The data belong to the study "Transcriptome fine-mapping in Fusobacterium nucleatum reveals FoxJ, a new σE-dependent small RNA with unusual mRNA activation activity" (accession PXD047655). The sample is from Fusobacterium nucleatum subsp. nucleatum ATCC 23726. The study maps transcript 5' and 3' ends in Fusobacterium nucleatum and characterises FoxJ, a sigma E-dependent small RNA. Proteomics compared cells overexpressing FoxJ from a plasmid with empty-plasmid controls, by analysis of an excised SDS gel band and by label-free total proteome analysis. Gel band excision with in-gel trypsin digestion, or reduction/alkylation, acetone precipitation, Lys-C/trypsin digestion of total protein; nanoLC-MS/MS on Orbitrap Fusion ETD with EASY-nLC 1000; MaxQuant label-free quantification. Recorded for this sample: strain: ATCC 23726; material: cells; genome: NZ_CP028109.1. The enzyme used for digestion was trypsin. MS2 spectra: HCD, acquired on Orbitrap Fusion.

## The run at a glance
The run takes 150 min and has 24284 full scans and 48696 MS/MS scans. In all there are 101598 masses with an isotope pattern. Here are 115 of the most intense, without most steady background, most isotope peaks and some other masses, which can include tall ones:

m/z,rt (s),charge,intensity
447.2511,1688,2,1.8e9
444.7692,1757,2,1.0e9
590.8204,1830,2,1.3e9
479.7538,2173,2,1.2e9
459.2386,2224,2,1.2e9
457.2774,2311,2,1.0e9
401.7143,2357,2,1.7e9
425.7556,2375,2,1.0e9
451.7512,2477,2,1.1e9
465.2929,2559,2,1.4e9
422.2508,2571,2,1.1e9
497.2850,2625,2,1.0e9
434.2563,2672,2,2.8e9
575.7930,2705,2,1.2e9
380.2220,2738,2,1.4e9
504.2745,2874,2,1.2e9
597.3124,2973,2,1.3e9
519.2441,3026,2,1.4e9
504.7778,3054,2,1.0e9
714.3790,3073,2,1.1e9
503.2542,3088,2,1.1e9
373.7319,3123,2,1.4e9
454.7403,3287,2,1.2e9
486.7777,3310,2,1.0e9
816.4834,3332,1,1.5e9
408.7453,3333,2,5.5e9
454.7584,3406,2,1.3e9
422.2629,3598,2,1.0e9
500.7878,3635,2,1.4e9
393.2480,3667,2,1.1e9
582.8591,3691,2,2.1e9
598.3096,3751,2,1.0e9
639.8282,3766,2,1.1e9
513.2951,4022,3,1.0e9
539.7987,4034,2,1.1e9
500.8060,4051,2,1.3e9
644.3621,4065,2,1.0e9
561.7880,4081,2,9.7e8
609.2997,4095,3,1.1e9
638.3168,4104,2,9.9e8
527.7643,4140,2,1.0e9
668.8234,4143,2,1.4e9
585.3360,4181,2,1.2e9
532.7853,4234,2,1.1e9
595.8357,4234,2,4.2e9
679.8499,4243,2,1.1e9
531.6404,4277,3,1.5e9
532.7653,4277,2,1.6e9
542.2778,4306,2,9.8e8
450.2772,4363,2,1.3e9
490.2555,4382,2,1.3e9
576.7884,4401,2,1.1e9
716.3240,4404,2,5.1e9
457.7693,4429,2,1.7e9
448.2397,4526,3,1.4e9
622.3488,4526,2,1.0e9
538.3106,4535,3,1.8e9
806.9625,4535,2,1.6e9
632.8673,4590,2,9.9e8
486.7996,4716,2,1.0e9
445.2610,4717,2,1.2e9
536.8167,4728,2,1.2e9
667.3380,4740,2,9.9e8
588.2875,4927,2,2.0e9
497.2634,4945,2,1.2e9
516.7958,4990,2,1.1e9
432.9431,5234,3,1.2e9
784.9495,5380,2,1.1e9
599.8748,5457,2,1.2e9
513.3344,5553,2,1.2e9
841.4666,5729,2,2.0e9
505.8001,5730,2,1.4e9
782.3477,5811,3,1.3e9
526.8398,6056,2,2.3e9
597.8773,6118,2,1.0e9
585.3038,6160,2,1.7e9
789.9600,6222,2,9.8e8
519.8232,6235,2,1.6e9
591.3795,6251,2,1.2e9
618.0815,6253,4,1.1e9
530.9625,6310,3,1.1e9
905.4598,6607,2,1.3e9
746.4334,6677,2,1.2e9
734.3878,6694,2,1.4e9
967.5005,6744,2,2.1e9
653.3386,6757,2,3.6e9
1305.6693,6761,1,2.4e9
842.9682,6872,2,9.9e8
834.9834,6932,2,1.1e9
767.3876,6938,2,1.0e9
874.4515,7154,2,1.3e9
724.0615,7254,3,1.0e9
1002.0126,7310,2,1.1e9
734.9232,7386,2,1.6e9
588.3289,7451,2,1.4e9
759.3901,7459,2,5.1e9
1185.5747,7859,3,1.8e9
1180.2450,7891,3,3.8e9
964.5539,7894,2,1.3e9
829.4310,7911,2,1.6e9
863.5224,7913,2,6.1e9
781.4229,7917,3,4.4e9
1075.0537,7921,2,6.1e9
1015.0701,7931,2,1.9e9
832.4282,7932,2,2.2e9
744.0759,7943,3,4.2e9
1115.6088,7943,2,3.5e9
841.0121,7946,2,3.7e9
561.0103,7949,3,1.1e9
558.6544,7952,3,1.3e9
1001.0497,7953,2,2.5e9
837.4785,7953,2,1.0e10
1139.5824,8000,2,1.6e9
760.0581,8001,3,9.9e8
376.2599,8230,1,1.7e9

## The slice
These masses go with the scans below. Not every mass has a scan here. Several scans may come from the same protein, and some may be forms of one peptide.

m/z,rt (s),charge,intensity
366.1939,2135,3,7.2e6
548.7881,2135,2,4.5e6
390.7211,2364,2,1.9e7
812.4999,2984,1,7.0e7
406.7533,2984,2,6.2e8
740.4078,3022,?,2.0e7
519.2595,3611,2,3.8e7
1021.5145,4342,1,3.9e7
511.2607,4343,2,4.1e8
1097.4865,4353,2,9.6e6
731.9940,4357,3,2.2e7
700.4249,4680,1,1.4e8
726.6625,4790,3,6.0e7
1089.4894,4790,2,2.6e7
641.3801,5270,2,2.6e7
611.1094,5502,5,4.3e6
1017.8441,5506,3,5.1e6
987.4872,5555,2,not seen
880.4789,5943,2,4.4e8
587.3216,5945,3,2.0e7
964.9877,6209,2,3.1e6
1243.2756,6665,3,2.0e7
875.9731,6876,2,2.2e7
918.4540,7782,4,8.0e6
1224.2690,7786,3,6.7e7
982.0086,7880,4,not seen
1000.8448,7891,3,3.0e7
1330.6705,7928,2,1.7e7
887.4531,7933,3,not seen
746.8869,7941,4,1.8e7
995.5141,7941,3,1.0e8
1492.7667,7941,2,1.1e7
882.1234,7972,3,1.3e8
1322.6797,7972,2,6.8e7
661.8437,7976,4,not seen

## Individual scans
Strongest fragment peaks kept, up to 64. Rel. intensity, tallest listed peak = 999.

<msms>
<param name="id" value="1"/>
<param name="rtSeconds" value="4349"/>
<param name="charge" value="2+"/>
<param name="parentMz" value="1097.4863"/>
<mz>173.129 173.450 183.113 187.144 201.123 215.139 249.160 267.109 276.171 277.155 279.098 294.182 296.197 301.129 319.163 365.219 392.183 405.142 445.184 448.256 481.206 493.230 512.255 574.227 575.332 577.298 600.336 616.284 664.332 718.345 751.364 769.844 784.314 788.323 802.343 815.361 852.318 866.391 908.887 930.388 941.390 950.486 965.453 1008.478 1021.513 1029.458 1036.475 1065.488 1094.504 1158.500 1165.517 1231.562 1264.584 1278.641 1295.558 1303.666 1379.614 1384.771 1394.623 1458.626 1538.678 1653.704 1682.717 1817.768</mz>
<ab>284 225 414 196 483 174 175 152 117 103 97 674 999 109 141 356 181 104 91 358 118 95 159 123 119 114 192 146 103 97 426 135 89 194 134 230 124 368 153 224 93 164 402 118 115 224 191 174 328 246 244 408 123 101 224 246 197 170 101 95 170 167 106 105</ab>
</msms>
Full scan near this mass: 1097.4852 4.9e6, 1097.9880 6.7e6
ID: VTLYDGSYHEVDSSEM(ox)AFK, probability 99%
Fragment annotation:
* 296.197 = b3-H2O
* 294.182 = y2
* 201.123 = b2
* 751.364 = y7-CH4SO
* 183.113 = b2-H2O
* 1231.562 = y11-CH4SO
* 965.453 = y9-CH4SO
* 866.391 = y8-CH4SO
* 448.256 = y4-CH4SO
* 365.219 = y3
* 1094.504 = y10-CH4SO
* 173.129 = a2
* 1158.500 = y10
* 1165.517 = b10
* 815.361 = y7
* 1029.458 = y9
* 930.388 = y8
* 1295.558 = y11
* 1379.614 = b12
* 187.144 = internal TL-CO
* 1036.475 = b9
* 392.183 = internal LYD
* 1065.488 = parent-CH4SO(2+)
* 215.139 = internal TL
* 1538.678 = y14-CH4SO
* 1653.704 = y15-CH4SO
* 512.255 = y4
* 267.109 = internal HE
* 1264.584 = b11
* 481.206 = internal HEVD
* 1008.478 = a9
* 276.171 = y2-H2O
* 577.298 = y5-CH4SO
* 301.129 = internal YH
* 1682.717 = b15
* 664.332 = y6-CH4SO
* 277.155 = y2-NH3
* 1394.623 = y12-CH4SO
* 279.098 = internal YD
* 718.345 = b7-H2O
* 1458.626 = y12
* 493.230 = internal TLYD
* 445.184 = internal GSYH

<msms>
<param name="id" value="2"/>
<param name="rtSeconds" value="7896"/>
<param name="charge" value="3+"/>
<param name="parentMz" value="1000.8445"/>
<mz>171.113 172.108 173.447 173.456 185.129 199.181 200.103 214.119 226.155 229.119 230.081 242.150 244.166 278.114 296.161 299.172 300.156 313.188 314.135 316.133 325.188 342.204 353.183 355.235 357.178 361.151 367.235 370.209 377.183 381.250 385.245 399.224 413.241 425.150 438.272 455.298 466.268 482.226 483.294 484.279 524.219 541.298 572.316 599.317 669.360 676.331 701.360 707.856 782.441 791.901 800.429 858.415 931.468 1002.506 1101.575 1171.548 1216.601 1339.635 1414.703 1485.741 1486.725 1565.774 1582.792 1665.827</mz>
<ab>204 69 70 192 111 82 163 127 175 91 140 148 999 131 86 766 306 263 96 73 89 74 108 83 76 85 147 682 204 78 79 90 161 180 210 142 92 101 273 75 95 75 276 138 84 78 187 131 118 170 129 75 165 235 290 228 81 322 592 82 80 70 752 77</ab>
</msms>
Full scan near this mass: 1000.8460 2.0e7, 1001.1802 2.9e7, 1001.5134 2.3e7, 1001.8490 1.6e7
ID: GIQALLDAIVNYM(ox)PAPTDVAMVEGRDPK, probability 99%
Fragment annotation:
* 244.166 = y2
* 299.172 = b3
* 1582.792 = y15
* 370.209 = b4
* 1414.703 = y13
* 300.156 = internal LDA
* 1101.575 = y10
* 572.316 = y5
* 483.294 = b5
* 313.188 = internal IQA
* 1002.506 = y9
* 171.113 = b2
* 377.183 = internal VNY
* 701.360 = y6
* 425.150 = internal NYM(ox)
* 226.155 = y2-H2O
* 791.901 = y15(2+)
* 931.468 = y8
* 200.103 = internal QA
* 413.241 = internal ALLD
* 242.150 = internal IQ
* 455.298 = a5
* 278.114 = internal NY
* 707.856 = y13(2+)
* 800.429 = y7
* 214.119 = internal VN
* 782.441 = b8
* 185.129 = internal AL
* 353.183 = b4-NH3
* 482.226 = internal PAPTD
* 314.135 = internal PTD
* 524.219 = internal VNYM(ox)
* 466.268 = b5-NH3
* 229.119 = internal LD
* 399.224 = internal DAIV
* 1485.741 = y14
* 1216.601 = y11
* 1665.827 = y16-CH4SO
* 342.204 = internal LLD
* 316.133 = internal M(ox)PA
* 1565.774 = y15-NH3
* 172.108 = internal QA-CO

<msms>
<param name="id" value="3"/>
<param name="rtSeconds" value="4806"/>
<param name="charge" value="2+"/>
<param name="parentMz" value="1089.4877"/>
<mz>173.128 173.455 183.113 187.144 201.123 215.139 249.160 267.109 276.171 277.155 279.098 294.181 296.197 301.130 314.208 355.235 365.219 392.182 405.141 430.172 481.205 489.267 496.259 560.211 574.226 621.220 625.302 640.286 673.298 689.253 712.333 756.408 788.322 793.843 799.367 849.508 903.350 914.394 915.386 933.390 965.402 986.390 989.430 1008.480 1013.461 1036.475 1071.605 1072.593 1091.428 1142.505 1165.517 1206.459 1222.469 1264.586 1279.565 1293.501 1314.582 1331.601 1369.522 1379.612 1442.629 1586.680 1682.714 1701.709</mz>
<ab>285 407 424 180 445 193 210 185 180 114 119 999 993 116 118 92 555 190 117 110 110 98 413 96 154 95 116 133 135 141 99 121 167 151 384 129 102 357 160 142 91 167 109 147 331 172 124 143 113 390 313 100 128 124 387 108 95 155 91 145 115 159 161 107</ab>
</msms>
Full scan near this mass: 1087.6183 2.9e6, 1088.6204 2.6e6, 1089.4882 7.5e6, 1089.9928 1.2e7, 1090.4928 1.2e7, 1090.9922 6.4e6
Compared with scan 1, the neutral mass is about 16.00 Da lighter. Recurring here: scan 1's b2, b9, b10, b11, b12, b15, y2 and y3. Moved by the same mass: scan 1's y4 to 496.259, y7 to 799.367, y8 to 914.394, y9 to 1013.461, y10 to 1142.505.
ID: VTLYDGSYHEVDSSEMAFK, probability 99%
Fragment annotation:
* 294.181 = y2
* 296.197 = b3-H2O
* 365.219 = y3
* 201.123 = b2
* 183.113 = b2-H2O
* 496.259 = y4
* 1142.505 = y10
* 1279.565 = y11
* 799.367 = y7
* 914.394 = y8
* 1013.461 = y9
* 1165.517 = b10
* 173.128 = a2
* 215.139 = internal TL
* 392.182 = internal LYD
* 267.109 = internal HE
* 187.144 = internal TL-CO
* 276.171 = y2-H2O
* 1036.475 = b9
* 1682.714 = b15
* 1586.680 = y14
* 793.843 = y14(2+)
* 1008.480 = a9
* 1379.612 = b12
* 640.286 = y11(2+)
* 1264.586 = b11
* 279.098 = internal YD
* 314.208 = b3
* 625.302 = y5
* 301.130 = internal YH
* 1442.629 = y12
* 277.155 = y2-NH3
* 430.172 = internal YHE
* 481.205 = internal HEVD
* 989.430 = y17(2+)
* 1701.709 = y15
* 712.333 = y6

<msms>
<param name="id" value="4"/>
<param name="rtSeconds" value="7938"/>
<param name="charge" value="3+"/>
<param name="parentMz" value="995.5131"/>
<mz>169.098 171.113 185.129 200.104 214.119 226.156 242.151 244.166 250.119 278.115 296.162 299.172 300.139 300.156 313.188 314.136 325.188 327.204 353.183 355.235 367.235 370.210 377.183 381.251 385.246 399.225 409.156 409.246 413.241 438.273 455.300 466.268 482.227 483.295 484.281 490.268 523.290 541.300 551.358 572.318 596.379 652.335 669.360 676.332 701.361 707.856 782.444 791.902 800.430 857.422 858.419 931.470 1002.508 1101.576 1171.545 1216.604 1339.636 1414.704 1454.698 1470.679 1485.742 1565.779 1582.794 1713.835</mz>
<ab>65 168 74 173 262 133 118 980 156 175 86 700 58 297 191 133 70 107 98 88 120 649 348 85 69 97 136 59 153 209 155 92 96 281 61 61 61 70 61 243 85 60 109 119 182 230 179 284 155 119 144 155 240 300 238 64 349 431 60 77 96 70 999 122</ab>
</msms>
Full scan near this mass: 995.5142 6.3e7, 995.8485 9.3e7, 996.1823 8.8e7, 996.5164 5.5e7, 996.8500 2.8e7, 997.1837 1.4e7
Against scan 2, this peptide measures about 15.99 Da lighter. Shared peaks include that scan's y9, y10, y11, y13, y13(2+), y14, y15 and y15(2+).
ID: GIQALLDAIVNYMPAPTDVAMVEGRDPK, probability 99%
Fragment annotation:
* 1582.794 = y15
* 244.166 = y2
* 299.172 = b3
* 370.210 = b4
* 1414.704 = y13
* 377.183 = internal VNY
* 1101.576 = y10
* 300.156 = internal LDA
* 791.902 = y15(2+)
* 483.295 = b5
* 214.119 = internal VN
* 572.318 = y5
* 1002.508 = y9
* 707.856 = y13(2+)
* 313.188 = internal IQA
* 701.361 = y6
* 782.444 = b8
* 278.115 = internal NY
* 200.104 = internal QA
* 171.113 = b2
* 250.119 = internal NY-CO
* 800.430 = y7
* 455.300 = a5
* 931.470 = y8
* 413.241 = internal ALLD
* 409.156 = internal NYM
* 314.136 = internal PTD
* 226.156 = y2-H2O
* 1713.835 = y16
* 857.422 = y16(2+)
* 242.151 = internal IQ
* 327.204 = internal IVN
* 353.183 = b4-NH3
* 399.225 = internal DAIV
* 1485.742 = y14
* 482.227 = internal PAPTD
* 466.268 = b5-NH3
* 596.379 = b6
* 185.129 = internal AL
* 1565.779 = y15-NH3
* 169.098 = internal PA
* 1216.604 = y11
* 490.268 = internal IVNY
* 300.139 = internal MPA

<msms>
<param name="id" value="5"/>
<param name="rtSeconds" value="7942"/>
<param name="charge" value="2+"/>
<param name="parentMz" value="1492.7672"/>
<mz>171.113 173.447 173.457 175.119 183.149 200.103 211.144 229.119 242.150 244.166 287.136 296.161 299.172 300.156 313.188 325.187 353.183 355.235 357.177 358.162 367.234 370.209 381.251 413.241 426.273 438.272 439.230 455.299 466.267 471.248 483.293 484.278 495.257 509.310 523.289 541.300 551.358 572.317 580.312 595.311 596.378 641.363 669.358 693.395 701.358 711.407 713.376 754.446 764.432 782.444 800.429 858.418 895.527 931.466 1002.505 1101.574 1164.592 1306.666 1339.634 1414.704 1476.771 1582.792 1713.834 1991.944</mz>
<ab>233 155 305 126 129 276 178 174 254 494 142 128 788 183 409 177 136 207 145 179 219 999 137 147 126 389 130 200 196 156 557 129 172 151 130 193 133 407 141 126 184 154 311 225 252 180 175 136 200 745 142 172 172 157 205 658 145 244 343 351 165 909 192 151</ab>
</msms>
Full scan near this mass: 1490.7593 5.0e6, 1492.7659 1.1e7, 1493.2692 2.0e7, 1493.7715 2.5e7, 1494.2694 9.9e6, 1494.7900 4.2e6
The same neutral mass as scan 4, at another charge and at about the same time. Recurring here: that scan's y6, y7, y8, y9, y10, y13, y15 and y16.
ID: GIQALLDAIVNYMPAPTDVAMVEGRDPK, probability 99%
Fragment annotation:
* 370.209 = b4
* 1582.792 = y15
* 299.172 = b3
* 782.444 = b8
* 1101.574 = y10
* 483.293 = b5
* 244.166 = y2
* 313.188 = internal IQA
* 572.317 = y5
* 1414.704 = y13
* 200.103 = internal QA
* 242.150 = internal IQ
* 701.358 = y6
* 171.113 = b2
* 693.395 = b7-H2O
* 1002.505 = y9
* 764.432 = b8-H2O
* 455.299 = a5
* 466.267 = b5-NH3
* 1713.834 = y16
* 596.378 = b6
* 300.156 = internal LDA
* 711.407 = b7
* 229.119 = internal LD
* 895.527 = b9
* 931.466 = y8
* 413.241 = internal ALLD
* 800.429 = y7
* 353.183 = b4-NH3
* 754.446 = a8
* 426.273 = internal IQAL

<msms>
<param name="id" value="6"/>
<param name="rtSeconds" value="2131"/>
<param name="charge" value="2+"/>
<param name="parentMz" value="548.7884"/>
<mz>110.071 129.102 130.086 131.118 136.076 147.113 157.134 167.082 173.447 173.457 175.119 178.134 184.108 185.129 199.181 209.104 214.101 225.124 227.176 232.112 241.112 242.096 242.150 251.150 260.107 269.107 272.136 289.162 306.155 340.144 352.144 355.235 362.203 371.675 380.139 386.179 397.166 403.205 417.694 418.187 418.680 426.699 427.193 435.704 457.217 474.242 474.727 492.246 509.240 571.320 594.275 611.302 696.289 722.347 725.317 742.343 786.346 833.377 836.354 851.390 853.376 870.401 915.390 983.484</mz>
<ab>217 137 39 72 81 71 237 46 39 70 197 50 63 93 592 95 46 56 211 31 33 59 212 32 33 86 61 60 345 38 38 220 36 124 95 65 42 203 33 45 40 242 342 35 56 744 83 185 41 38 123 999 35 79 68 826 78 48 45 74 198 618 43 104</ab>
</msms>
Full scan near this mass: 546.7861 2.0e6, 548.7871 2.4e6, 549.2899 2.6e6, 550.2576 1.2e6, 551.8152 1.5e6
ID: ILQMHANNR, probability 99%
Fragment annotation:
* 611.302 = y5
* 742.343 = y6
* 474.242 = y4
* 870.401 = y7
* 199.181 = a2
* 306.155 = y5(2+)
* 427.193 = y7-NH3(2+)
* 355.235 = b3
* 110.071 = imm. H
* 242.150 = internal LQ
* 227.176 = b2
* 403.205 = y3
* 853.376 = y7-NH3
* 175.119 = y1
* 492.246 = y8(2+)
* 371.675 = y6(2+)
* 594.275 = y5-NH3
* 983.484 = y8
* 209.104 = internal HA
* 269.107 = internal MH
* 725.317 = y6-NH3
* 386.179 = y3-NH3
* 272.136 = y2-NH3
* 289.162 = y2
* 457.217 = y4-NH3
* 397.166 = internal QMH
* 340.144 = internal MHA
* 435.704 = y7(2+)
* 241.112 = internal MH-CO
* 260.107 = internal QM
* 232.112 = internal QM-CO

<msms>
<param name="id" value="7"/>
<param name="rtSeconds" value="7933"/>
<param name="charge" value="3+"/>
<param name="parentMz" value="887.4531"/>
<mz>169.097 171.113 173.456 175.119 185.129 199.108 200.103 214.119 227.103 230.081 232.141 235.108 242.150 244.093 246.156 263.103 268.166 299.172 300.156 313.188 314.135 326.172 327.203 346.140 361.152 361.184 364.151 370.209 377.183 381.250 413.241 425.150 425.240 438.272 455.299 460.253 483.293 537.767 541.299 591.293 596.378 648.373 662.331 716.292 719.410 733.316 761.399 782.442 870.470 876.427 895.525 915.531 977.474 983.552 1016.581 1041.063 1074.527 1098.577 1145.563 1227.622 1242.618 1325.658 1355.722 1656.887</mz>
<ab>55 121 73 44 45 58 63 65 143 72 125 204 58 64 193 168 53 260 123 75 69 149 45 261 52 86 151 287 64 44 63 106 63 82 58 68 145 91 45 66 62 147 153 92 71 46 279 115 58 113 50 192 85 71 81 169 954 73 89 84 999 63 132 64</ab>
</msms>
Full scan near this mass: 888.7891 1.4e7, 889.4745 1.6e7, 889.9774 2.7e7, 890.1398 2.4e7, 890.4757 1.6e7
Compared with scan 2, the neutral mass is about 340.17 Da lighter. The peaks in common include scan 2's b2, b3, b4, b5 and b8. Shifted by that mass: that scan's y5 to 232.141 (y2 here), y6 to 361.184 (y3 here), y7 to 460.253 (y4 here), y8 to 591.293 (y5 here), y9 to 662.331 (y6 here).
ID: GIQALLDAIVNYM(ox)PAPTDVAMVEGR, probability 99%
Fragment annotation:
* 1242.618 = y12
* 1074.527 = y10
* 370.209 = b4
* 761.399 = y7
* 299.172 = b3
* 662.331 = y6
* 483.293 = b5
* 232.141 = y2
* 300.156 = internal LDA
* 171.113 = b2
* 782.442 = b8
* 876.427 = y8
* 425.150 = internal NYM(ox)
* 537.767 = y10(2+)
* 1145.563 = y11
* 361.184 = y3
* 977.474 = y9
* 313.188 = internal IQA
* 314.135 = internal PTD
* 460.253 = y4
* 591.293 = y5
* 214.119 = internal VN
* 377.183 = internal VNY
* 200.103 = internal QA
* 413.241 = internal ALLD
* 1325.658 = y13-CH4SO
* 596.378 = b6
* 199.108 = internal PT
* 455.299 = a5
* 242.150 = internal IQ
* 169.097 = internal PA
* 895.525 = b9
* 185.129 = internal AL
* 327.203 = internal IVN
* 175.119 = y1

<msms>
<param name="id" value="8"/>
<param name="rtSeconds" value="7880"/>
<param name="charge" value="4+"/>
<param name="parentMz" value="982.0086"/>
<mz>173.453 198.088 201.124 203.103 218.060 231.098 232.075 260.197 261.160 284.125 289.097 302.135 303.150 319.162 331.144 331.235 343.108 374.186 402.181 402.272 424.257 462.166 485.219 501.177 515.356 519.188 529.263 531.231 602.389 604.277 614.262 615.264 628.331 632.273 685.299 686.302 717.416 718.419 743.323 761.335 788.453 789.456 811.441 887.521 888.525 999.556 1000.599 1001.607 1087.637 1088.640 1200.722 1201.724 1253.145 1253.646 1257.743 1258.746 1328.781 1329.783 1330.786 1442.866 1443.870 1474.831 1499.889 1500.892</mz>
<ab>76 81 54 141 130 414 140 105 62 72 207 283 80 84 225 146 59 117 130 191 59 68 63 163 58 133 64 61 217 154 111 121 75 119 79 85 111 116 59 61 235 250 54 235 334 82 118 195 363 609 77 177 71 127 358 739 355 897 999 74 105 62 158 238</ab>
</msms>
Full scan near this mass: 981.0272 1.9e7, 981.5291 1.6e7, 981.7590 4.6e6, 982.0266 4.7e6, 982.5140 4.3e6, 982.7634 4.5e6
ID: not identified

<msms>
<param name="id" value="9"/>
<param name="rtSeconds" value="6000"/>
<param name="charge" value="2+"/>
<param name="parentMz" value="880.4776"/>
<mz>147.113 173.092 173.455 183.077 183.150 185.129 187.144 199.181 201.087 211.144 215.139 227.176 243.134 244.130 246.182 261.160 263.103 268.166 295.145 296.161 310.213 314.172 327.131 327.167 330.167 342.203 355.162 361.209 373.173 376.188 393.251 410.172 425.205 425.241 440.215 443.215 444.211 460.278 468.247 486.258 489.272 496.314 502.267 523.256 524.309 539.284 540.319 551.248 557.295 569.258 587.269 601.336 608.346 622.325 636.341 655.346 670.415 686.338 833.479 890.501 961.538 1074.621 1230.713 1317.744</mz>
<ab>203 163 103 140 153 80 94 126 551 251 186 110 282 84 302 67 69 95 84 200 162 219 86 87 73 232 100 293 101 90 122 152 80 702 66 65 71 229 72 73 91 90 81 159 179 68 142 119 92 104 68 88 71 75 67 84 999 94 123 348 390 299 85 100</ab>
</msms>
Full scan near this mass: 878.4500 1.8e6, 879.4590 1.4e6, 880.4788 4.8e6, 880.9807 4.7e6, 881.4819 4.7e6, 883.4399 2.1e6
ID: EALESGVIAGYPLVDVK, probability 99%
Fragment annotation:
* 670.415 = y6
* 425.241 = internal PLVD
* 201.087 = b2
* 961.538 = y9
* 890.501 = y8
* 246.182 = y2
* 1074.621 = y10
* 361.209 = y3
* 243.134 = internal LE
* 211.144 = internal PL
* 460.278 = y4
* 314.172 = b3
* 147.113 = y1
* 296.161 = b3-H2O
* 215.139 = internal LE-CO
* 524.309 = internal PLVDV
* 173.092 = a2
* 310.213 = internal PLV
* 183.150 = internal PL-CO
* 183.077 = b2-H2O
* 833.479 = y7
* 569.258 = b6-H2O
* 373.173 = internal ESGV
* 1317.744 = y13
* 686.338 = b7
* 1230.713 = y12
* 244.130 = internal SGV
* 185.129 = internal AL
* 425.205 = b4-H2O
* 330.167 = internal LES
* 587.269 = b6
* 443.215 = b4

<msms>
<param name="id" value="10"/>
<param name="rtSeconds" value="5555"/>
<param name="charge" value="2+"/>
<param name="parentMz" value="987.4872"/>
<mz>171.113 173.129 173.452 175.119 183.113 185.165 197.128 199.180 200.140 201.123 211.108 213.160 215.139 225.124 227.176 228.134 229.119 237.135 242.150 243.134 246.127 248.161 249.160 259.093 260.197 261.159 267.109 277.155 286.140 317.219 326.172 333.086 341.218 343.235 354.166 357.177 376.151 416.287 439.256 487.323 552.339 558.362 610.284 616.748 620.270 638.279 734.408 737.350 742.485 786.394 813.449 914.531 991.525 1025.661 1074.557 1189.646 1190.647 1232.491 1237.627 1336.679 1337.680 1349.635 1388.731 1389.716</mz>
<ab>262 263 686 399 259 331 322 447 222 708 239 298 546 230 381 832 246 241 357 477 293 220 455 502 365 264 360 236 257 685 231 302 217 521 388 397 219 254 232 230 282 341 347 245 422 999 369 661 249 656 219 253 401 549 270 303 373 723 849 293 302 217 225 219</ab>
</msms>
ID: EEIEHVYC(cam)GDIAAAVGLK, probability 99%
Fragment annotation:
* 638.279 = b5
* 1237.627 = y12
* 228.134 = internal AVG
* 1232.491 = b10
* 317.219 = y3
* 737.350 = b6
* 259.093 = b2
* 620.270 = b5-H2O
* 357.177 = internal GDIA
* 354.166 = b3-H2O
* 260.197 = y2
* 242.150 = internal AAV
* 610.284 = a5
* 558.362 = y6
* 333.086 = internal C(cam)GD
* 1074.557 = y11
* 286.140 = internal GDI
* 416.287 = y4
* 914.531 = y10
* 742.485 = y8
* 616.748 = b10(2+)
* 487.323 = y5
* 341.218 = internal AVGL

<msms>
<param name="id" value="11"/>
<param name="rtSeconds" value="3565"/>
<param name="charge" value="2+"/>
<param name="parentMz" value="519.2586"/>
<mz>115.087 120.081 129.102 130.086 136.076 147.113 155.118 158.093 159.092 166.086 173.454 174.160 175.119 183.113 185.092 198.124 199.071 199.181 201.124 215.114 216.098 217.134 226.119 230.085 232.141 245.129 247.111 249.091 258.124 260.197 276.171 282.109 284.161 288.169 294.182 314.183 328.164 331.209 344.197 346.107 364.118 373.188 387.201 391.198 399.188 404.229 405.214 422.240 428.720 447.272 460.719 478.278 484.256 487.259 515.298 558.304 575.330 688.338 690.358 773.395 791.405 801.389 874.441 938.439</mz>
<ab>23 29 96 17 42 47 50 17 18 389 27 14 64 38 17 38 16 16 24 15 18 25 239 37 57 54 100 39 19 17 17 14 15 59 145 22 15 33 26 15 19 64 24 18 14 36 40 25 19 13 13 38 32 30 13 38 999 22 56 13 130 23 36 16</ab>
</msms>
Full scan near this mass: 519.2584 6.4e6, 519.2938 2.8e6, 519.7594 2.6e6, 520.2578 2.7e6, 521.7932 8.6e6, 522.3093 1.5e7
ID: VM(ox)TDPFVGR, probability 99%
Fragment annotation:
* 575.330 = y5
* 791.405 = y7
* 247.111 = b2
* 175.119 = y1
* 288.169 = y5(2+)
* 232.141 = y2
* 690.358 = y6
* 245.129 = internal PF
* 249.091 = internal M(ox)T
* 478.278 = y4
* 558.304 = y5-NH3
* 183.113 = b2-CH4SO
* 874.441 = y8-CH4SO
* 331.209 = y3
* 487.259 = parent-CH4SO(2+)
* 120.081 = imm. F
* 344.197 = internal PFV
* 217.134 = internal PF-CO
* 387.201 = y7-H2O(2+)
* 314.183 = y3-NH3
* 364.118 = internal M(ox)TD
* 158.093 = y1-NH3
* 938.439 = y8
* 346.107 = internal M(ox)TD-H2O
* 284.161 = b3-CH4SO
* 215.114 = y2-NH3
* 399.188 = b4-CH4SO
* 460.719 = y8-H2O(2+)
* 773.395 = y7-H2O

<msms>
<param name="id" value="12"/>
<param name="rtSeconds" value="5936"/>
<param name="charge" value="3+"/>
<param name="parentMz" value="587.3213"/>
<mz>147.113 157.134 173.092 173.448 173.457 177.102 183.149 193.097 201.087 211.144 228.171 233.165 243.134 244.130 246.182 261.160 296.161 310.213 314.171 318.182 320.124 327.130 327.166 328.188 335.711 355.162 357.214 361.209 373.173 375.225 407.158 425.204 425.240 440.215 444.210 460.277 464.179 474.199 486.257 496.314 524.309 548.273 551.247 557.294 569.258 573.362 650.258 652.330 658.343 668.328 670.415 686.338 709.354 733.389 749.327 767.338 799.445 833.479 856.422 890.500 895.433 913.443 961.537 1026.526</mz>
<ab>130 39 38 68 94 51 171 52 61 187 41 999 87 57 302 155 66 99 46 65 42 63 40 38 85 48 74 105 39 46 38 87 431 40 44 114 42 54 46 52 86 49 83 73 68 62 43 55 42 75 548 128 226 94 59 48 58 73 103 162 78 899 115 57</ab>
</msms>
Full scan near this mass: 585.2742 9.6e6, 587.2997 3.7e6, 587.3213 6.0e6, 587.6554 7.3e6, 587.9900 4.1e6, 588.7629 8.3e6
Same neutral mass as scan 9, at another charge. Shared peaks include scan 9's y1, y2, y3, y4, y6, y7, y8 and y9.
ID: EALESGVIAGYPLVDVK, probability 99%
Fragment annotation:
* 670.415 = y6
* 425.240 = internal PLVD
* 246.182 = y2
* 890.500 = y8
* 147.113 = y1
* 686.338 = b7
* 961.537 = y9
* 460.277 = y4
* 361.209 = y3
* 310.213 = internal PLV
* 425.204 = b4-H2O
* 524.309 = internal PLVDV
* 335.711 = y6(2+)
* 668.328 = b7-H2O
* 357.214 = internal SGVI
* 833.479 = y7
* 569.258 = b6-H2O
* 296.161 = b3-H2O
* 573.362 = y5
* 201.087 = b2
* 244.130 = internal SGV
* 314.171 = b3
* 658.343 = a7
* 228.171 = y2-H2O
* 373.173 = internal ESGV
* 328.188 = internal LVD
* 173.092 = a2

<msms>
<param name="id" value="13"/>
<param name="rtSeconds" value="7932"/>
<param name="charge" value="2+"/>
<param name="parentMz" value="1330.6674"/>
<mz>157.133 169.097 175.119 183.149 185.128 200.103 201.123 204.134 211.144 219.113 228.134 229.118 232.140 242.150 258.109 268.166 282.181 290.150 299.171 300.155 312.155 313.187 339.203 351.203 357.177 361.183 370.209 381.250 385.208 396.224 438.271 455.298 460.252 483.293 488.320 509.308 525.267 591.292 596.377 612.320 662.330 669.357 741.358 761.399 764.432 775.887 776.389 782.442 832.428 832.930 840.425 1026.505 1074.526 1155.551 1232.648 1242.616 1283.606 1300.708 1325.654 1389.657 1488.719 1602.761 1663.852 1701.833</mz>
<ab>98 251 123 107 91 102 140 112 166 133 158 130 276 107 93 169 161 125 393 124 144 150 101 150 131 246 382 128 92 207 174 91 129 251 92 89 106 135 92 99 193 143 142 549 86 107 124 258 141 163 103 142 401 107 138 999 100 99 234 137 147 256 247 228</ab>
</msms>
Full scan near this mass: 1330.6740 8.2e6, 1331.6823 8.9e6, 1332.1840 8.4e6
Same neutral mass as scan 7, at another charge and at about the same time. Shared peaks include that scan's y2, y3, y4, y5, y6, y7, y10 and y12.
ID: GIQALLDAIVNYM(ox)PAPTDVAMVEGR, probability 90%
Fragment annotation:
* 1242.616 = y12
* 761.399 = y7
* 1074.526 = y10
* 299.171 = b3
* 370.209 = b4
* 232.140 = y2
* 782.442 = b8
* 1602.761 = y15-CH4SO
* 169.097 = internal PA
* 483.293 = b5
* 361.183 = y3
* 1325.654 = y13-CH4SO
* 1701.833 = y16-CH4SO
* 662.330 = y6
* 313.187 = internal IQA
* 1488.719 = y14-CH4SO
* 201.123 = internal LD-CO
* 1389.657 = y13
* 591.292 = y5
* 229.118 = internal LD
* 460.252 = y4
* 300.155 = internal LDA
* 175.119 = y1
* 242.150 = internal IQ
* 200.103 = internal QA
* 157.133 = internal AL-CO
* 596.377 = b6
* 185.128 = internal AL
* 455.298 = a5
* 764.432 = b8-H2O

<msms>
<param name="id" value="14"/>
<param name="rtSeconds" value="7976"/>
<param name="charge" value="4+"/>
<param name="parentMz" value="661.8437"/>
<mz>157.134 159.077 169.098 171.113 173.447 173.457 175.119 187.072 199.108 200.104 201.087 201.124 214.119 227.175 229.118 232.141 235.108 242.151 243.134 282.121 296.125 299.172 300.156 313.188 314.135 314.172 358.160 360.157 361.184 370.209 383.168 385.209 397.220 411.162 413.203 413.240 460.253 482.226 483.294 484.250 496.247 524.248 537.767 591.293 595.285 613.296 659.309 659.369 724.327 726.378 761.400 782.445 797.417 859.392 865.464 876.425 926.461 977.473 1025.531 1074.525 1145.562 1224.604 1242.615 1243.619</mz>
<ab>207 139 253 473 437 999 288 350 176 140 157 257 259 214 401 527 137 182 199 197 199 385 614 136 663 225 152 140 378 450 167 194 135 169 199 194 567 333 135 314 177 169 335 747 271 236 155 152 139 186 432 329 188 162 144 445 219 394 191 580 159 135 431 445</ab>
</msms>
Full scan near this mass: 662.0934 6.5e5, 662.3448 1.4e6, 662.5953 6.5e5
Compared with scan 13, this peptide measures about 15.97 Da lighter. Shared peaks include scan 13's y1, y2, y3, y4, y5, y7, y10 and y12.
ID: GIQALLDAIVNYMPAPTDVAMVEGR, probability 99%
Fragment annotation:
* 591.293 = y5
* 314.135 = internal PTD
* 300.156 = internal LDA
* 1074.525 = y10
* 460.253 = y4
* 232.141 = y2
* 171.113 = b2
* 370.209 = b4
* 1243.619 = y12+i
* 876.425 = y8
* 761.400 = y7
* 1242.615 = y12
* 229.118 = internal LD
* 977.473 = y9
* 299.172 = b3
* 361.184 = y3
* 187.072 = internal DA
* 537.767 = y10(2+)
* 482.226 = internal PAPTD
* 782.445 = b8
* 175.119 = y1
* 214.119 = internal VN
* 201.124 = internal LD-CO
* 169.098 = internal PA
* 613.296 = y12-NH3(2+)
* 227.175 = internal LL
* 296.125 = internal PTD-H2O
* 413.203 = internal PTDV
* 413.240 = internal ALLD
* 242.151 = internal IQ
* 199.108 = internal PT
* 859.392 = y8-NH3
* 1145.562 = y11
* 200.104 = internal QA
* 360.157 = internal MVE
* 159.077 = internal DA-CO
* 313.188 = internal IQA
* 1224.604 = y12-H2O
* 483.294 = b5

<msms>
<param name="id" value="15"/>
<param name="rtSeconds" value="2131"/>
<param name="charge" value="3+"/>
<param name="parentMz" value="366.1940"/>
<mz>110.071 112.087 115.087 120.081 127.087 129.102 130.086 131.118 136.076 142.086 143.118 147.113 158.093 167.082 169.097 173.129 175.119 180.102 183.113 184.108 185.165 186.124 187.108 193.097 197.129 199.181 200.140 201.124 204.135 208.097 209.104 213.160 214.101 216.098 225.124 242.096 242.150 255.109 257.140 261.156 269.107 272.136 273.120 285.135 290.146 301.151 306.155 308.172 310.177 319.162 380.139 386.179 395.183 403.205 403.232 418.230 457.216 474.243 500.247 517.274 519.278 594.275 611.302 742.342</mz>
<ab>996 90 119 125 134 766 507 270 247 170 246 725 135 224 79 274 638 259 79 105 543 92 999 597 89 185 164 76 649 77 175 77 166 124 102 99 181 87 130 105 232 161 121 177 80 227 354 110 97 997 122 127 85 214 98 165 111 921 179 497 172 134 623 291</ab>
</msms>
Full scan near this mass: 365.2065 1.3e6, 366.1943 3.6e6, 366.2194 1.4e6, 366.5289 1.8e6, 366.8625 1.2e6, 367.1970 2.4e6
Same neutral mass as scan 6, in a different charge state and at about the same time. Shared peaks include scan 6's y1, y3, y4, y5, y5(2+) and y6.
ID: ILQMHANNR, probability 98%
Fragment annotation:
* 110.071 = imm. H
* 474.243 = y4
* 175.119 = y1
* 611.302 = y5
* 306.155 = y5(2+)
* 742.342 = y6
* 403.205 = y3
* 199.181 = a2
* 272.136 = y2-NH3
* 158.093 = y1-NH3
* 594.275 = y5-NH3
* 386.179 = y3-NH3
* 457.216 = y4-NH3
* 112.087 = imm. R-NH3

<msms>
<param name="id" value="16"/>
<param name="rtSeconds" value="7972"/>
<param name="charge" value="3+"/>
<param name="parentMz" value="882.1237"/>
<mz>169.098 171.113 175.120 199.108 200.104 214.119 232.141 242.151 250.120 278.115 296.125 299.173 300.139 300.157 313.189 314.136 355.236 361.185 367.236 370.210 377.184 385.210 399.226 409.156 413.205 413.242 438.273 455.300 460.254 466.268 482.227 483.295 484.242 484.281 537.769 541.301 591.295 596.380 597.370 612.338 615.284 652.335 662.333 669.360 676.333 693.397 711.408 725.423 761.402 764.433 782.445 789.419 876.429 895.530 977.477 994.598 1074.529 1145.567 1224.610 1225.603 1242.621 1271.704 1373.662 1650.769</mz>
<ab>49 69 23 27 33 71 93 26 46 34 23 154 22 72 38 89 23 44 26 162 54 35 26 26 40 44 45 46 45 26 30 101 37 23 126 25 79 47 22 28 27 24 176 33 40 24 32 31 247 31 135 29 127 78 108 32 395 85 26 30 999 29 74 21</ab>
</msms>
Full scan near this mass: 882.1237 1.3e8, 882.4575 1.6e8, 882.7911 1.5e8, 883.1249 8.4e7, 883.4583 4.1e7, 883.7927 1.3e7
The same neutral mass as scan 14, at another charge and at about the same time. Shared peaks include that scan's y5, y7, y8, y9, y10, y10(2+), y11 and y12.
ID: GIQALLDAIVNYMPAPTDVAMVEGR, probability 99%
Fragment annotation:
* 1242.621 = y12
* 1074.529 = y10
* 761.402 = y7
* 662.333 = y6
* 370.210 = b4
* 299.173 = b3
* 782.445 = b8
* 876.429 = y8
* 537.769 = y10(2+)
* 977.477 = y9
* 483.295 = b5
* 232.141 = y2
* 314.136 = internal PTD
* 1145.567 = y11
* 591.295 = y5
* 895.530 = b9
* 1373.662 = y13
* 300.157 = internal LDA
* 214.119 = internal VN
* 171.113 = b2
* 377.184 = internal VNY
* 169.098 = internal PA
* 596.380 = b6
* 250.120 = internal NY-CO
* 455.300 = a5
* 460.254 = y4
* 361.185 = y3
* 413.242 = internal ALLD
* 413.205 = internal PTDV
* 313.189 = internal IQA
* 484.242 = internal PTDVA
* 278.115 = internal NY
* 200.104 = internal QA
* 711.408 = b7
* 994.598 = b10
* 764.433 = b8-H2O
* 482.227 = internal PAPTD
* 1225.603 = y12-NH3
* 1271.704 = b12
* 199.108 = internal PT
* 615.284 = internal PTDVAM
* 409.156 = internal NYM
* 399.226 = internal DAIV
* 242.151 = internal IQ
* 466.268 = b5-NH3
* 1224.610 = y12-H2O
* 693.397 = b7-H2O
* 296.125 = internal PTD-H2O
* 175.120 = y1
* 300.139 = internal MPA
* 1650.769 = y15

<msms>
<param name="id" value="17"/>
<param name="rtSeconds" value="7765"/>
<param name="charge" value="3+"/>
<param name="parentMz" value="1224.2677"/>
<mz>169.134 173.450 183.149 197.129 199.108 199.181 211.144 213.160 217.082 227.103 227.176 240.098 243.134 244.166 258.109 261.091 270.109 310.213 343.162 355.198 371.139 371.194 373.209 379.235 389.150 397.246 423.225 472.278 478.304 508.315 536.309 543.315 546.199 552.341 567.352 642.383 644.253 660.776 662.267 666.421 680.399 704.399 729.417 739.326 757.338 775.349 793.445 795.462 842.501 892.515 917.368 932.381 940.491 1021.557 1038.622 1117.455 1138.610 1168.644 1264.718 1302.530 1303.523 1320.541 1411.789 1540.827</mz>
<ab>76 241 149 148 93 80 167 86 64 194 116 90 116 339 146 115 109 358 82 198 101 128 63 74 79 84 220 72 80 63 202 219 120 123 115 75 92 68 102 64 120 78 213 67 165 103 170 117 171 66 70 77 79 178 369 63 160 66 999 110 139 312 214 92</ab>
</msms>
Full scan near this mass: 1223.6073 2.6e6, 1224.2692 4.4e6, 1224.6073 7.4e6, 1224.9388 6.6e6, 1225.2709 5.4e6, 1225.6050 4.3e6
ID: DTATGDTLC(cam)AENAPIVLEQMEFPEPVISVAVEPK, probability 90%
Fragment annotation:
* 1264.718 = y12
* 1038.622 = y10
* 310.213 = internal PIV
* 244.166 = y2
* 1320.541 = b13
* 423.225 = internal PEPV
* 543.315 = y5
* 1411.789 = y13
* 729.417 = y7
* 536.309 = internal PEPVI
* 355.198 = y3-H2O
* 227.103 = internal PE
* 842.501 = y8
* 211.144 = internal PI
* 757.338 = b8-H2O
* 183.149 = internal PI-CO
* 197.129 = internal PV
* 258.109 = internal EQ
* 1303.523 = b13-NH3
* 371.194 = internal LEQ
* 552.341 = internal PIVLE
* 680.399 = internal PIVLEQ
* 243.134 = internal LE
* 261.091 = internal ME
* 567.352 = internal PVISVA
* 1302.530 = b13-H2O
* 270.109 = b3-H2O
* 775.349 = b8
* 662.267 = b7
* 371.139 = internal EQM-H2O
* 199.108 = internal PE-CO
* 1540.827 = y14
* 644.253 = b7-H2O
* 240.098 = internal EQ-H2O
* 213.160 = internal IV
* 397.246 = internal PVIS
* 389.150 = internal EQM
* 169.134 = internal PV-CO
* 642.383 = y6
* 472.278 = y4
* 917.368 = b9-H2O
* 217.082 = b2
* 373.209 = y3
* 1117.455 = b11-H2O

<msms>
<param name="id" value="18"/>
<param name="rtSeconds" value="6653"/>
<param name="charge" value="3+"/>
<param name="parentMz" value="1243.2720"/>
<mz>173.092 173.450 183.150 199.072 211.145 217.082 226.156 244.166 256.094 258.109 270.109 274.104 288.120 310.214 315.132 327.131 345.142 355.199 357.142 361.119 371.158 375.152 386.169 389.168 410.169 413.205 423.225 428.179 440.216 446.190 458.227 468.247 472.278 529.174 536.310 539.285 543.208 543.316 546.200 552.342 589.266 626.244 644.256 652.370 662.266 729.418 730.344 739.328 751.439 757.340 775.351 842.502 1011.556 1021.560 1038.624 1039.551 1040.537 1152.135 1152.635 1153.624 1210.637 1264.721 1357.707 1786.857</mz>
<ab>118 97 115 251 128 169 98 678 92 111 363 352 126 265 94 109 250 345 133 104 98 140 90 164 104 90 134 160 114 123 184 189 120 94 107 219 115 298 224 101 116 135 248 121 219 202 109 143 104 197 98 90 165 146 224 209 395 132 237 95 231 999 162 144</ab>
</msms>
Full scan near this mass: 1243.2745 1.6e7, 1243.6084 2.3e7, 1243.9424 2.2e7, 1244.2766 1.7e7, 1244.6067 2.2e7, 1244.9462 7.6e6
ID: unknown

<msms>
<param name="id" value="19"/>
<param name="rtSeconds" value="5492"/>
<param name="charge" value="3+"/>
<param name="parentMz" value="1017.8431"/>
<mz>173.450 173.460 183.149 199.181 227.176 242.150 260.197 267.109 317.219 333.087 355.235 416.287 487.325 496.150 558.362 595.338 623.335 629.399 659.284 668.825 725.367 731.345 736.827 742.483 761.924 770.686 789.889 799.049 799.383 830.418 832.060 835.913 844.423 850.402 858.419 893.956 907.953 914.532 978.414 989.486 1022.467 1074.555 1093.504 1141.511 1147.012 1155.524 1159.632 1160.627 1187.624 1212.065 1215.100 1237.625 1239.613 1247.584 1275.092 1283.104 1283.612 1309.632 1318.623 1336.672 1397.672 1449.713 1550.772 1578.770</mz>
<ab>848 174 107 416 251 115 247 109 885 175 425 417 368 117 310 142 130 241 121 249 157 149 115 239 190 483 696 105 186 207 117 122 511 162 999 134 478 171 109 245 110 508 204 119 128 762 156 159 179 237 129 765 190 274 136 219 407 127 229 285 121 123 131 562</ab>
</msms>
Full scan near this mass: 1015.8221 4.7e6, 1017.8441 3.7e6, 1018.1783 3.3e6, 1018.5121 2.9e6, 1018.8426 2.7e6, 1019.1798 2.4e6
Against scan 10, the neutral mass is about 1077.55 Da heavier. Shared peaks include that scan's y3, y4, y5, y6, y8, y10, y11 and y12. Moved by the same mass, divided by the ion's charge: scan 10's b10(2+) to 1155.524 (b19(2+) here).
ID: ILQMHANNREEIEHVYC(cam)GDIAAAVGLK, probability 99%
Fragment annotation:
* 858.419 = b14(2+)
* 317.219 = y3
* 1237.625 = y12
* 1155.524 = b19(2+)
* 789.889 = b13(2+)
* 1578.770 = b13
* 1074.555 = y11
* 907.953 = b15(2+)
* 355.235 = b3
* 416.287 = y4
* 199.181 = a2
* 1283.612 = b22(2+)+i
* 487.325 = y5
* 558.362 = y6
* 1247.584 = b21(2+)
* 227.176 = b2
* 668.825 = b11(2+)
* 260.197 = y2
* 989.486 = b16(2+)
* 629.399 = y7
* 742.483 = y8
* 1212.065 = b20(2+)
* 1318.623 = b23(2+)
* 1283.104 = b22(2+)
* 333.087 = internal C(cam)GD
* 914.532 = y10
* 725.367 = b12(2+)
* 595.338 = a5
* 1550.772 = a13
* 623.335 = b5
* 1215.100 = y22(2+)
* 1147.012 = b19-NH3(2+)
* 496.150 = internal YC(cam)GD
* 242.150 = internal LQ
* 267.109 = internal EH

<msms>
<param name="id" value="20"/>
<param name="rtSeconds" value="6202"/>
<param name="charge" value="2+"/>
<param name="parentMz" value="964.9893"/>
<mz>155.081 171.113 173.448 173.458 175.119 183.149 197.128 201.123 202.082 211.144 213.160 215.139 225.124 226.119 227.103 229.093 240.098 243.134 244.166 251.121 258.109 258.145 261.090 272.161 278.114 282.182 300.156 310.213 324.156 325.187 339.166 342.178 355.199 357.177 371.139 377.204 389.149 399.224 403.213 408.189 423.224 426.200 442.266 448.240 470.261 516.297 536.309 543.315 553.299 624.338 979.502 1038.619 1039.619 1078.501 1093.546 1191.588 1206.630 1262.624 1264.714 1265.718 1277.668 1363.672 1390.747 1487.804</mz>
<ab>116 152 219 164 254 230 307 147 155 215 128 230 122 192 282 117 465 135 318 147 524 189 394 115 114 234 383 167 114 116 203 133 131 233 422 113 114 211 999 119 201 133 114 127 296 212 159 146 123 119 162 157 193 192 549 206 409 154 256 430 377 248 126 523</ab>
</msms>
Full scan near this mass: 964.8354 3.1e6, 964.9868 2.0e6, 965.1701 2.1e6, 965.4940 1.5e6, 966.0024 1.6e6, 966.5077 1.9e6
Compared with scan 17, the neutral mass is about 1741.82 Da lighter. Shared peaks include scan 17's y2, y5, y10 and y12.
ID: EQMEFPEPVISVAVEPK, probability 80%
Fragment annotation:
* 258.109 = b2
* 240.098 = b2-H2O
* 371.139 = b3-H2O
* 244.166 = y2
* 1264.714 = y12
* 1039.619 = y10+i
* 1038.619 = y10
* 543.315 = y5
* 355.199 = y3-H2O
* 389.149 = b3

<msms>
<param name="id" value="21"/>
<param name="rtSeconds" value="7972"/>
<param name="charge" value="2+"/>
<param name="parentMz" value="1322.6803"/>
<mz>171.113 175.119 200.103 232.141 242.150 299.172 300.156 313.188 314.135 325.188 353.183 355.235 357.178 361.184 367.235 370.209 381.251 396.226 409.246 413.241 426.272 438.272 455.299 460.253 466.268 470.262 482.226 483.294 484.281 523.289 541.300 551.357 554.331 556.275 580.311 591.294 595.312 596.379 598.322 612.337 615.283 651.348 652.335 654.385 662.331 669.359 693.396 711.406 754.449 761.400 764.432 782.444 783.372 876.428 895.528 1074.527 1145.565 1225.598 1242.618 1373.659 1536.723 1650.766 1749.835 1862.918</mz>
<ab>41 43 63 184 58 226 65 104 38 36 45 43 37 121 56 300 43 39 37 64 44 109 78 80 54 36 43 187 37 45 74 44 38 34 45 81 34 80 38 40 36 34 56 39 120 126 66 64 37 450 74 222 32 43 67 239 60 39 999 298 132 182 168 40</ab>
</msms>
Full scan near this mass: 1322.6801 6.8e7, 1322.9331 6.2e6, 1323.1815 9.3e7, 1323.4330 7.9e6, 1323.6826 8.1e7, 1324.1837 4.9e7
The same neutral mass as scan 14, at another charge and at about the same time. The peaks in common include scan 14's y3, y4, y5, y7, y8, y10, y11 and y12.
ID: GIQALLDAIVNYMPAPTDVAMVEGR, probability 99%
Fragment annotation:
* 1242.618 = y12
* 761.400 = y7
* 370.209 = b4
* 1373.659 = y13
* 1074.527 = y10
* 299.172 = b3
* 782.444 = b8
* 483.294 = b5
* 232.141 = y2
* 1650.766 = y15
* 1749.835 = y16
* 1536.723 = y14
* 361.184 = y3
* 662.331 = y6
* 313.188 = internal IQA
* 591.294 = y5
* 596.379 = b6
* 460.253 = y4
* 455.299 = a5
* 764.432 = b8-H2O
* 895.528 = b9
* 693.396 = b7-H2O
* 300.156 = internal LDA
* 711.406 = b7
* 413.241 = internal ALLD
* 200.103 = internal QA
* 1145.565 = y11
* 242.150 = internal IQ
* 466.268 = b5-NH3
* 353.183 = b4-NH3
* 426.272 = internal IQAL
* 482.226 = internal PAPTD
* 175.119 = y1
* 876.428 = y8
* 171.113 = b2
* 1862.918 = y17
* 1225.598 = y12-NH3
* 314.135 = internal PTD
* 754.449 = a8
* 615.283 = internal PTDVAM

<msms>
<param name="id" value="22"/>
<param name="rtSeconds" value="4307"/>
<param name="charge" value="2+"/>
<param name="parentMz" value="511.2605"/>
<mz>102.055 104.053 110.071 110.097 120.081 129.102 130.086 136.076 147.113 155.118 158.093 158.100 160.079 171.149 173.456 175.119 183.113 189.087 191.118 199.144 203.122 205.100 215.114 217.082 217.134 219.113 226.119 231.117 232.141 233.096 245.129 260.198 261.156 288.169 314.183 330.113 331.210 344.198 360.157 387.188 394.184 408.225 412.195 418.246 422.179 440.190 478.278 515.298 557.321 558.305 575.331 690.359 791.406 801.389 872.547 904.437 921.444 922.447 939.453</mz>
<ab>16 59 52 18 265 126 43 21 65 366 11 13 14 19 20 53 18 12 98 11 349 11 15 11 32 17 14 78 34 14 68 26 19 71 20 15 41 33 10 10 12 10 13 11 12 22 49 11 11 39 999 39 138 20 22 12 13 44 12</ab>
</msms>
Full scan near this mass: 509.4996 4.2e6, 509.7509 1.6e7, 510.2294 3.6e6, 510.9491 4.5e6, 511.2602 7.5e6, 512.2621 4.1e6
Against scan 11, the neutral mass is about 16.00 Da lighter. The peaks in common include scan 11's y1, y2, y3, y4, y5, y5(2+), y6 and y7. Moved by the same mass: that scan's b2 to 231.117, y8 to 922.447.
ID: VMTDPFVGR, probability 99%
Fragment annotation:
* 575.331 = y5
* 203.122 = a2
* 120.081 = imm. F
* 791.406 = y7
* 231.117 = b2
* 288.169 = y5(2+)
* 245.129 = internal PF
* 104.053 = imm. M
* 175.119 = y1
* 478.278 = y4
* 922.447 = y8
* 331.210 = y3
* 690.359 = y6
* 558.305 = y5-NH3
* 232.141 = y2
* 344.198 = internal PFV
* 217.134 = internal PF-CO
* 314.183 = y3-NH3
* 215.114 = y2-NH3
* 233.096 = internal MT
* 189.087 = internal TD-CO
* 904.437 = y8-H2O
* 158.093 = y1-NH3
* 205.100 = internal MT-CO
* 217.082 = internal TD
* 360.157 = internal DPF

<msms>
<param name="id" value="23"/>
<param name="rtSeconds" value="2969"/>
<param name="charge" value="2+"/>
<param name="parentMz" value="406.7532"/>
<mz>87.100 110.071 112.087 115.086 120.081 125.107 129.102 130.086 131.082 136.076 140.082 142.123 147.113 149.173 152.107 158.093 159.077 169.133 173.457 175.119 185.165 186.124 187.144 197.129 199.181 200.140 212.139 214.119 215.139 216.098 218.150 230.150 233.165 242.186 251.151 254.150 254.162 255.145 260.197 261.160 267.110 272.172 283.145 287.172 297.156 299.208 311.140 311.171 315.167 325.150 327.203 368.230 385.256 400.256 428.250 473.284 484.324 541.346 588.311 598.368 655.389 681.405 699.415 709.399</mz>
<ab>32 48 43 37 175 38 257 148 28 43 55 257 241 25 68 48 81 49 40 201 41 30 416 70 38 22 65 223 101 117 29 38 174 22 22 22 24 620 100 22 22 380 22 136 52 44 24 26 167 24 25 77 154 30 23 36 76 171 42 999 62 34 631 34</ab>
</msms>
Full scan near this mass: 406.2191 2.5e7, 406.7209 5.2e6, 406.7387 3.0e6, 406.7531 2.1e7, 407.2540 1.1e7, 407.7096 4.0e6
ID: ITGGVIPR, probability 99%
Fragment annotation:
* 598.368 = y6
* 699.415 = y7
* 255.145 = y2-NH3
* 187.144 = a2
* 272.172 = y2
* 214.119 = internal GGV
* 175.119 = y1
* 541.346 = y5
* 315.167 = internal TGGV
* 385.256 = y3
* 216.098 = internal TGG
* 215.139 = b2
* 159.077 = internal TG
* 368.230 = y3-NH3
* 484.324 = y4
* 197.129 = b2-H2O
* 158.093 = y1-NH3
* 112.087 = imm. R-NH3
* 681.405 = y7-H2O
* 400.256 = a5
* 131.082 = internal TG-CO
* 311.171 = b4-H2O
* 327.203 = internal GGVI
* 254.162 = y2-H2O
* 428.250 = b5
* 254.150 = b3-H2O

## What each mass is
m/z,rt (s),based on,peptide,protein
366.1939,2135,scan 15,ILQMHANNR,fusA
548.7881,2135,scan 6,ILQMHANNR,fusA
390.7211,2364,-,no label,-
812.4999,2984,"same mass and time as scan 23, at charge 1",ITGGVIPR,fusA
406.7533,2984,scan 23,ITGGVIPR,fusA
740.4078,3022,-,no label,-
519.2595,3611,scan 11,VM(ox)TDPFVGR,fusA
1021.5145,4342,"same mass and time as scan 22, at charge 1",VMTDPFVGR,fusA
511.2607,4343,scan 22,VMTDPFVGR,fusA
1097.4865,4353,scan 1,VTLYDGSYHEVDSSEM(ox)AFK,fusA
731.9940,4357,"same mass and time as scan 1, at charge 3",VTLYDGSYHEVDSSEM(ox)AFK,fusA
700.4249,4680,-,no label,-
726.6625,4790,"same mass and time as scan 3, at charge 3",VTLYDGSYHEVDSSEMAFK,fusA
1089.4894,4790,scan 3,VTLYDGSYHEVDSSEMAFK,fusA
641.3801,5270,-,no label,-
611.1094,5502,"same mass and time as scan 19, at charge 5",ILQMHANNREEIEHVYC(cam)GDIAAAVGLK,fusA
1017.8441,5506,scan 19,ILQMHANNREEIEHVYC(cam)GDIAAAVGLK,fusA
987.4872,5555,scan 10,EEIEHVYC(cam)GDIAAAVGLK,fusA
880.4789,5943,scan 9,EALESGVIAGYPLVDVK,fusA
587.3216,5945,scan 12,EALESGVIAGYPLVDVK,fusA
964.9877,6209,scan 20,EQMEFPEPVISVAVEPK (uncertain),"fusA, if the peptide is right"
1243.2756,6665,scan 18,no label,-
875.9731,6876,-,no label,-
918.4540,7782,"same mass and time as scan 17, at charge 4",DTATGDTLC(cam)AENAPIVLEQMEFPEPVISVAVEPK,fusA
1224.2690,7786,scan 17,DTATGDTLC(cam)AENAPIVLEQMEFPEPVISVAVEPK,fusA
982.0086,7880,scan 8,no label,-
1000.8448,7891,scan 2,GIQALLDAIVNYM(ox)PAPTDVAMVEGRDPK,fusA
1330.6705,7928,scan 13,GIQALLDAIVNYM(ox)PAPTDVAMVEGR,fusA
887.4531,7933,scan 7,GIQALLDAIVNYM(ox)PAPTDVAMVEGR,fusA
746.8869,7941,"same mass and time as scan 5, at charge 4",GIQALLDAIVNYMPAPTDVAMVEGRDPK,fusA
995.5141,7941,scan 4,GIQALLDAIVNYMPAPTDVAMVEGRDPK,fusA
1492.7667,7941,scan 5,GIQALLDAIVNYMPAPTDVAMVEGRDPK,fusA
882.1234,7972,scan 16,GIQALLDAIVNYMPAPTDVAMVEGR,fusA
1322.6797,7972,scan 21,GIQALLDAIVNYMPAPTDVAMVEGR,fusA
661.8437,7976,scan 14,GIQALLDAIVNYMPAPTDVAMVEGR,fusA

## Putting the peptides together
- Scans 1, 2, 3, 4, 5, 6, 7, 9, 10, 11, 12, 13, 14, 15, 16, 17, 19, 21, 22 and 23: 10 peptides of Elongation factor G (fusA, Q8R602). These scans cover residues 268-295, 318-326, 357-417, 529-536 and 548-583 of its 693 residues. Scan 20 may belong here too.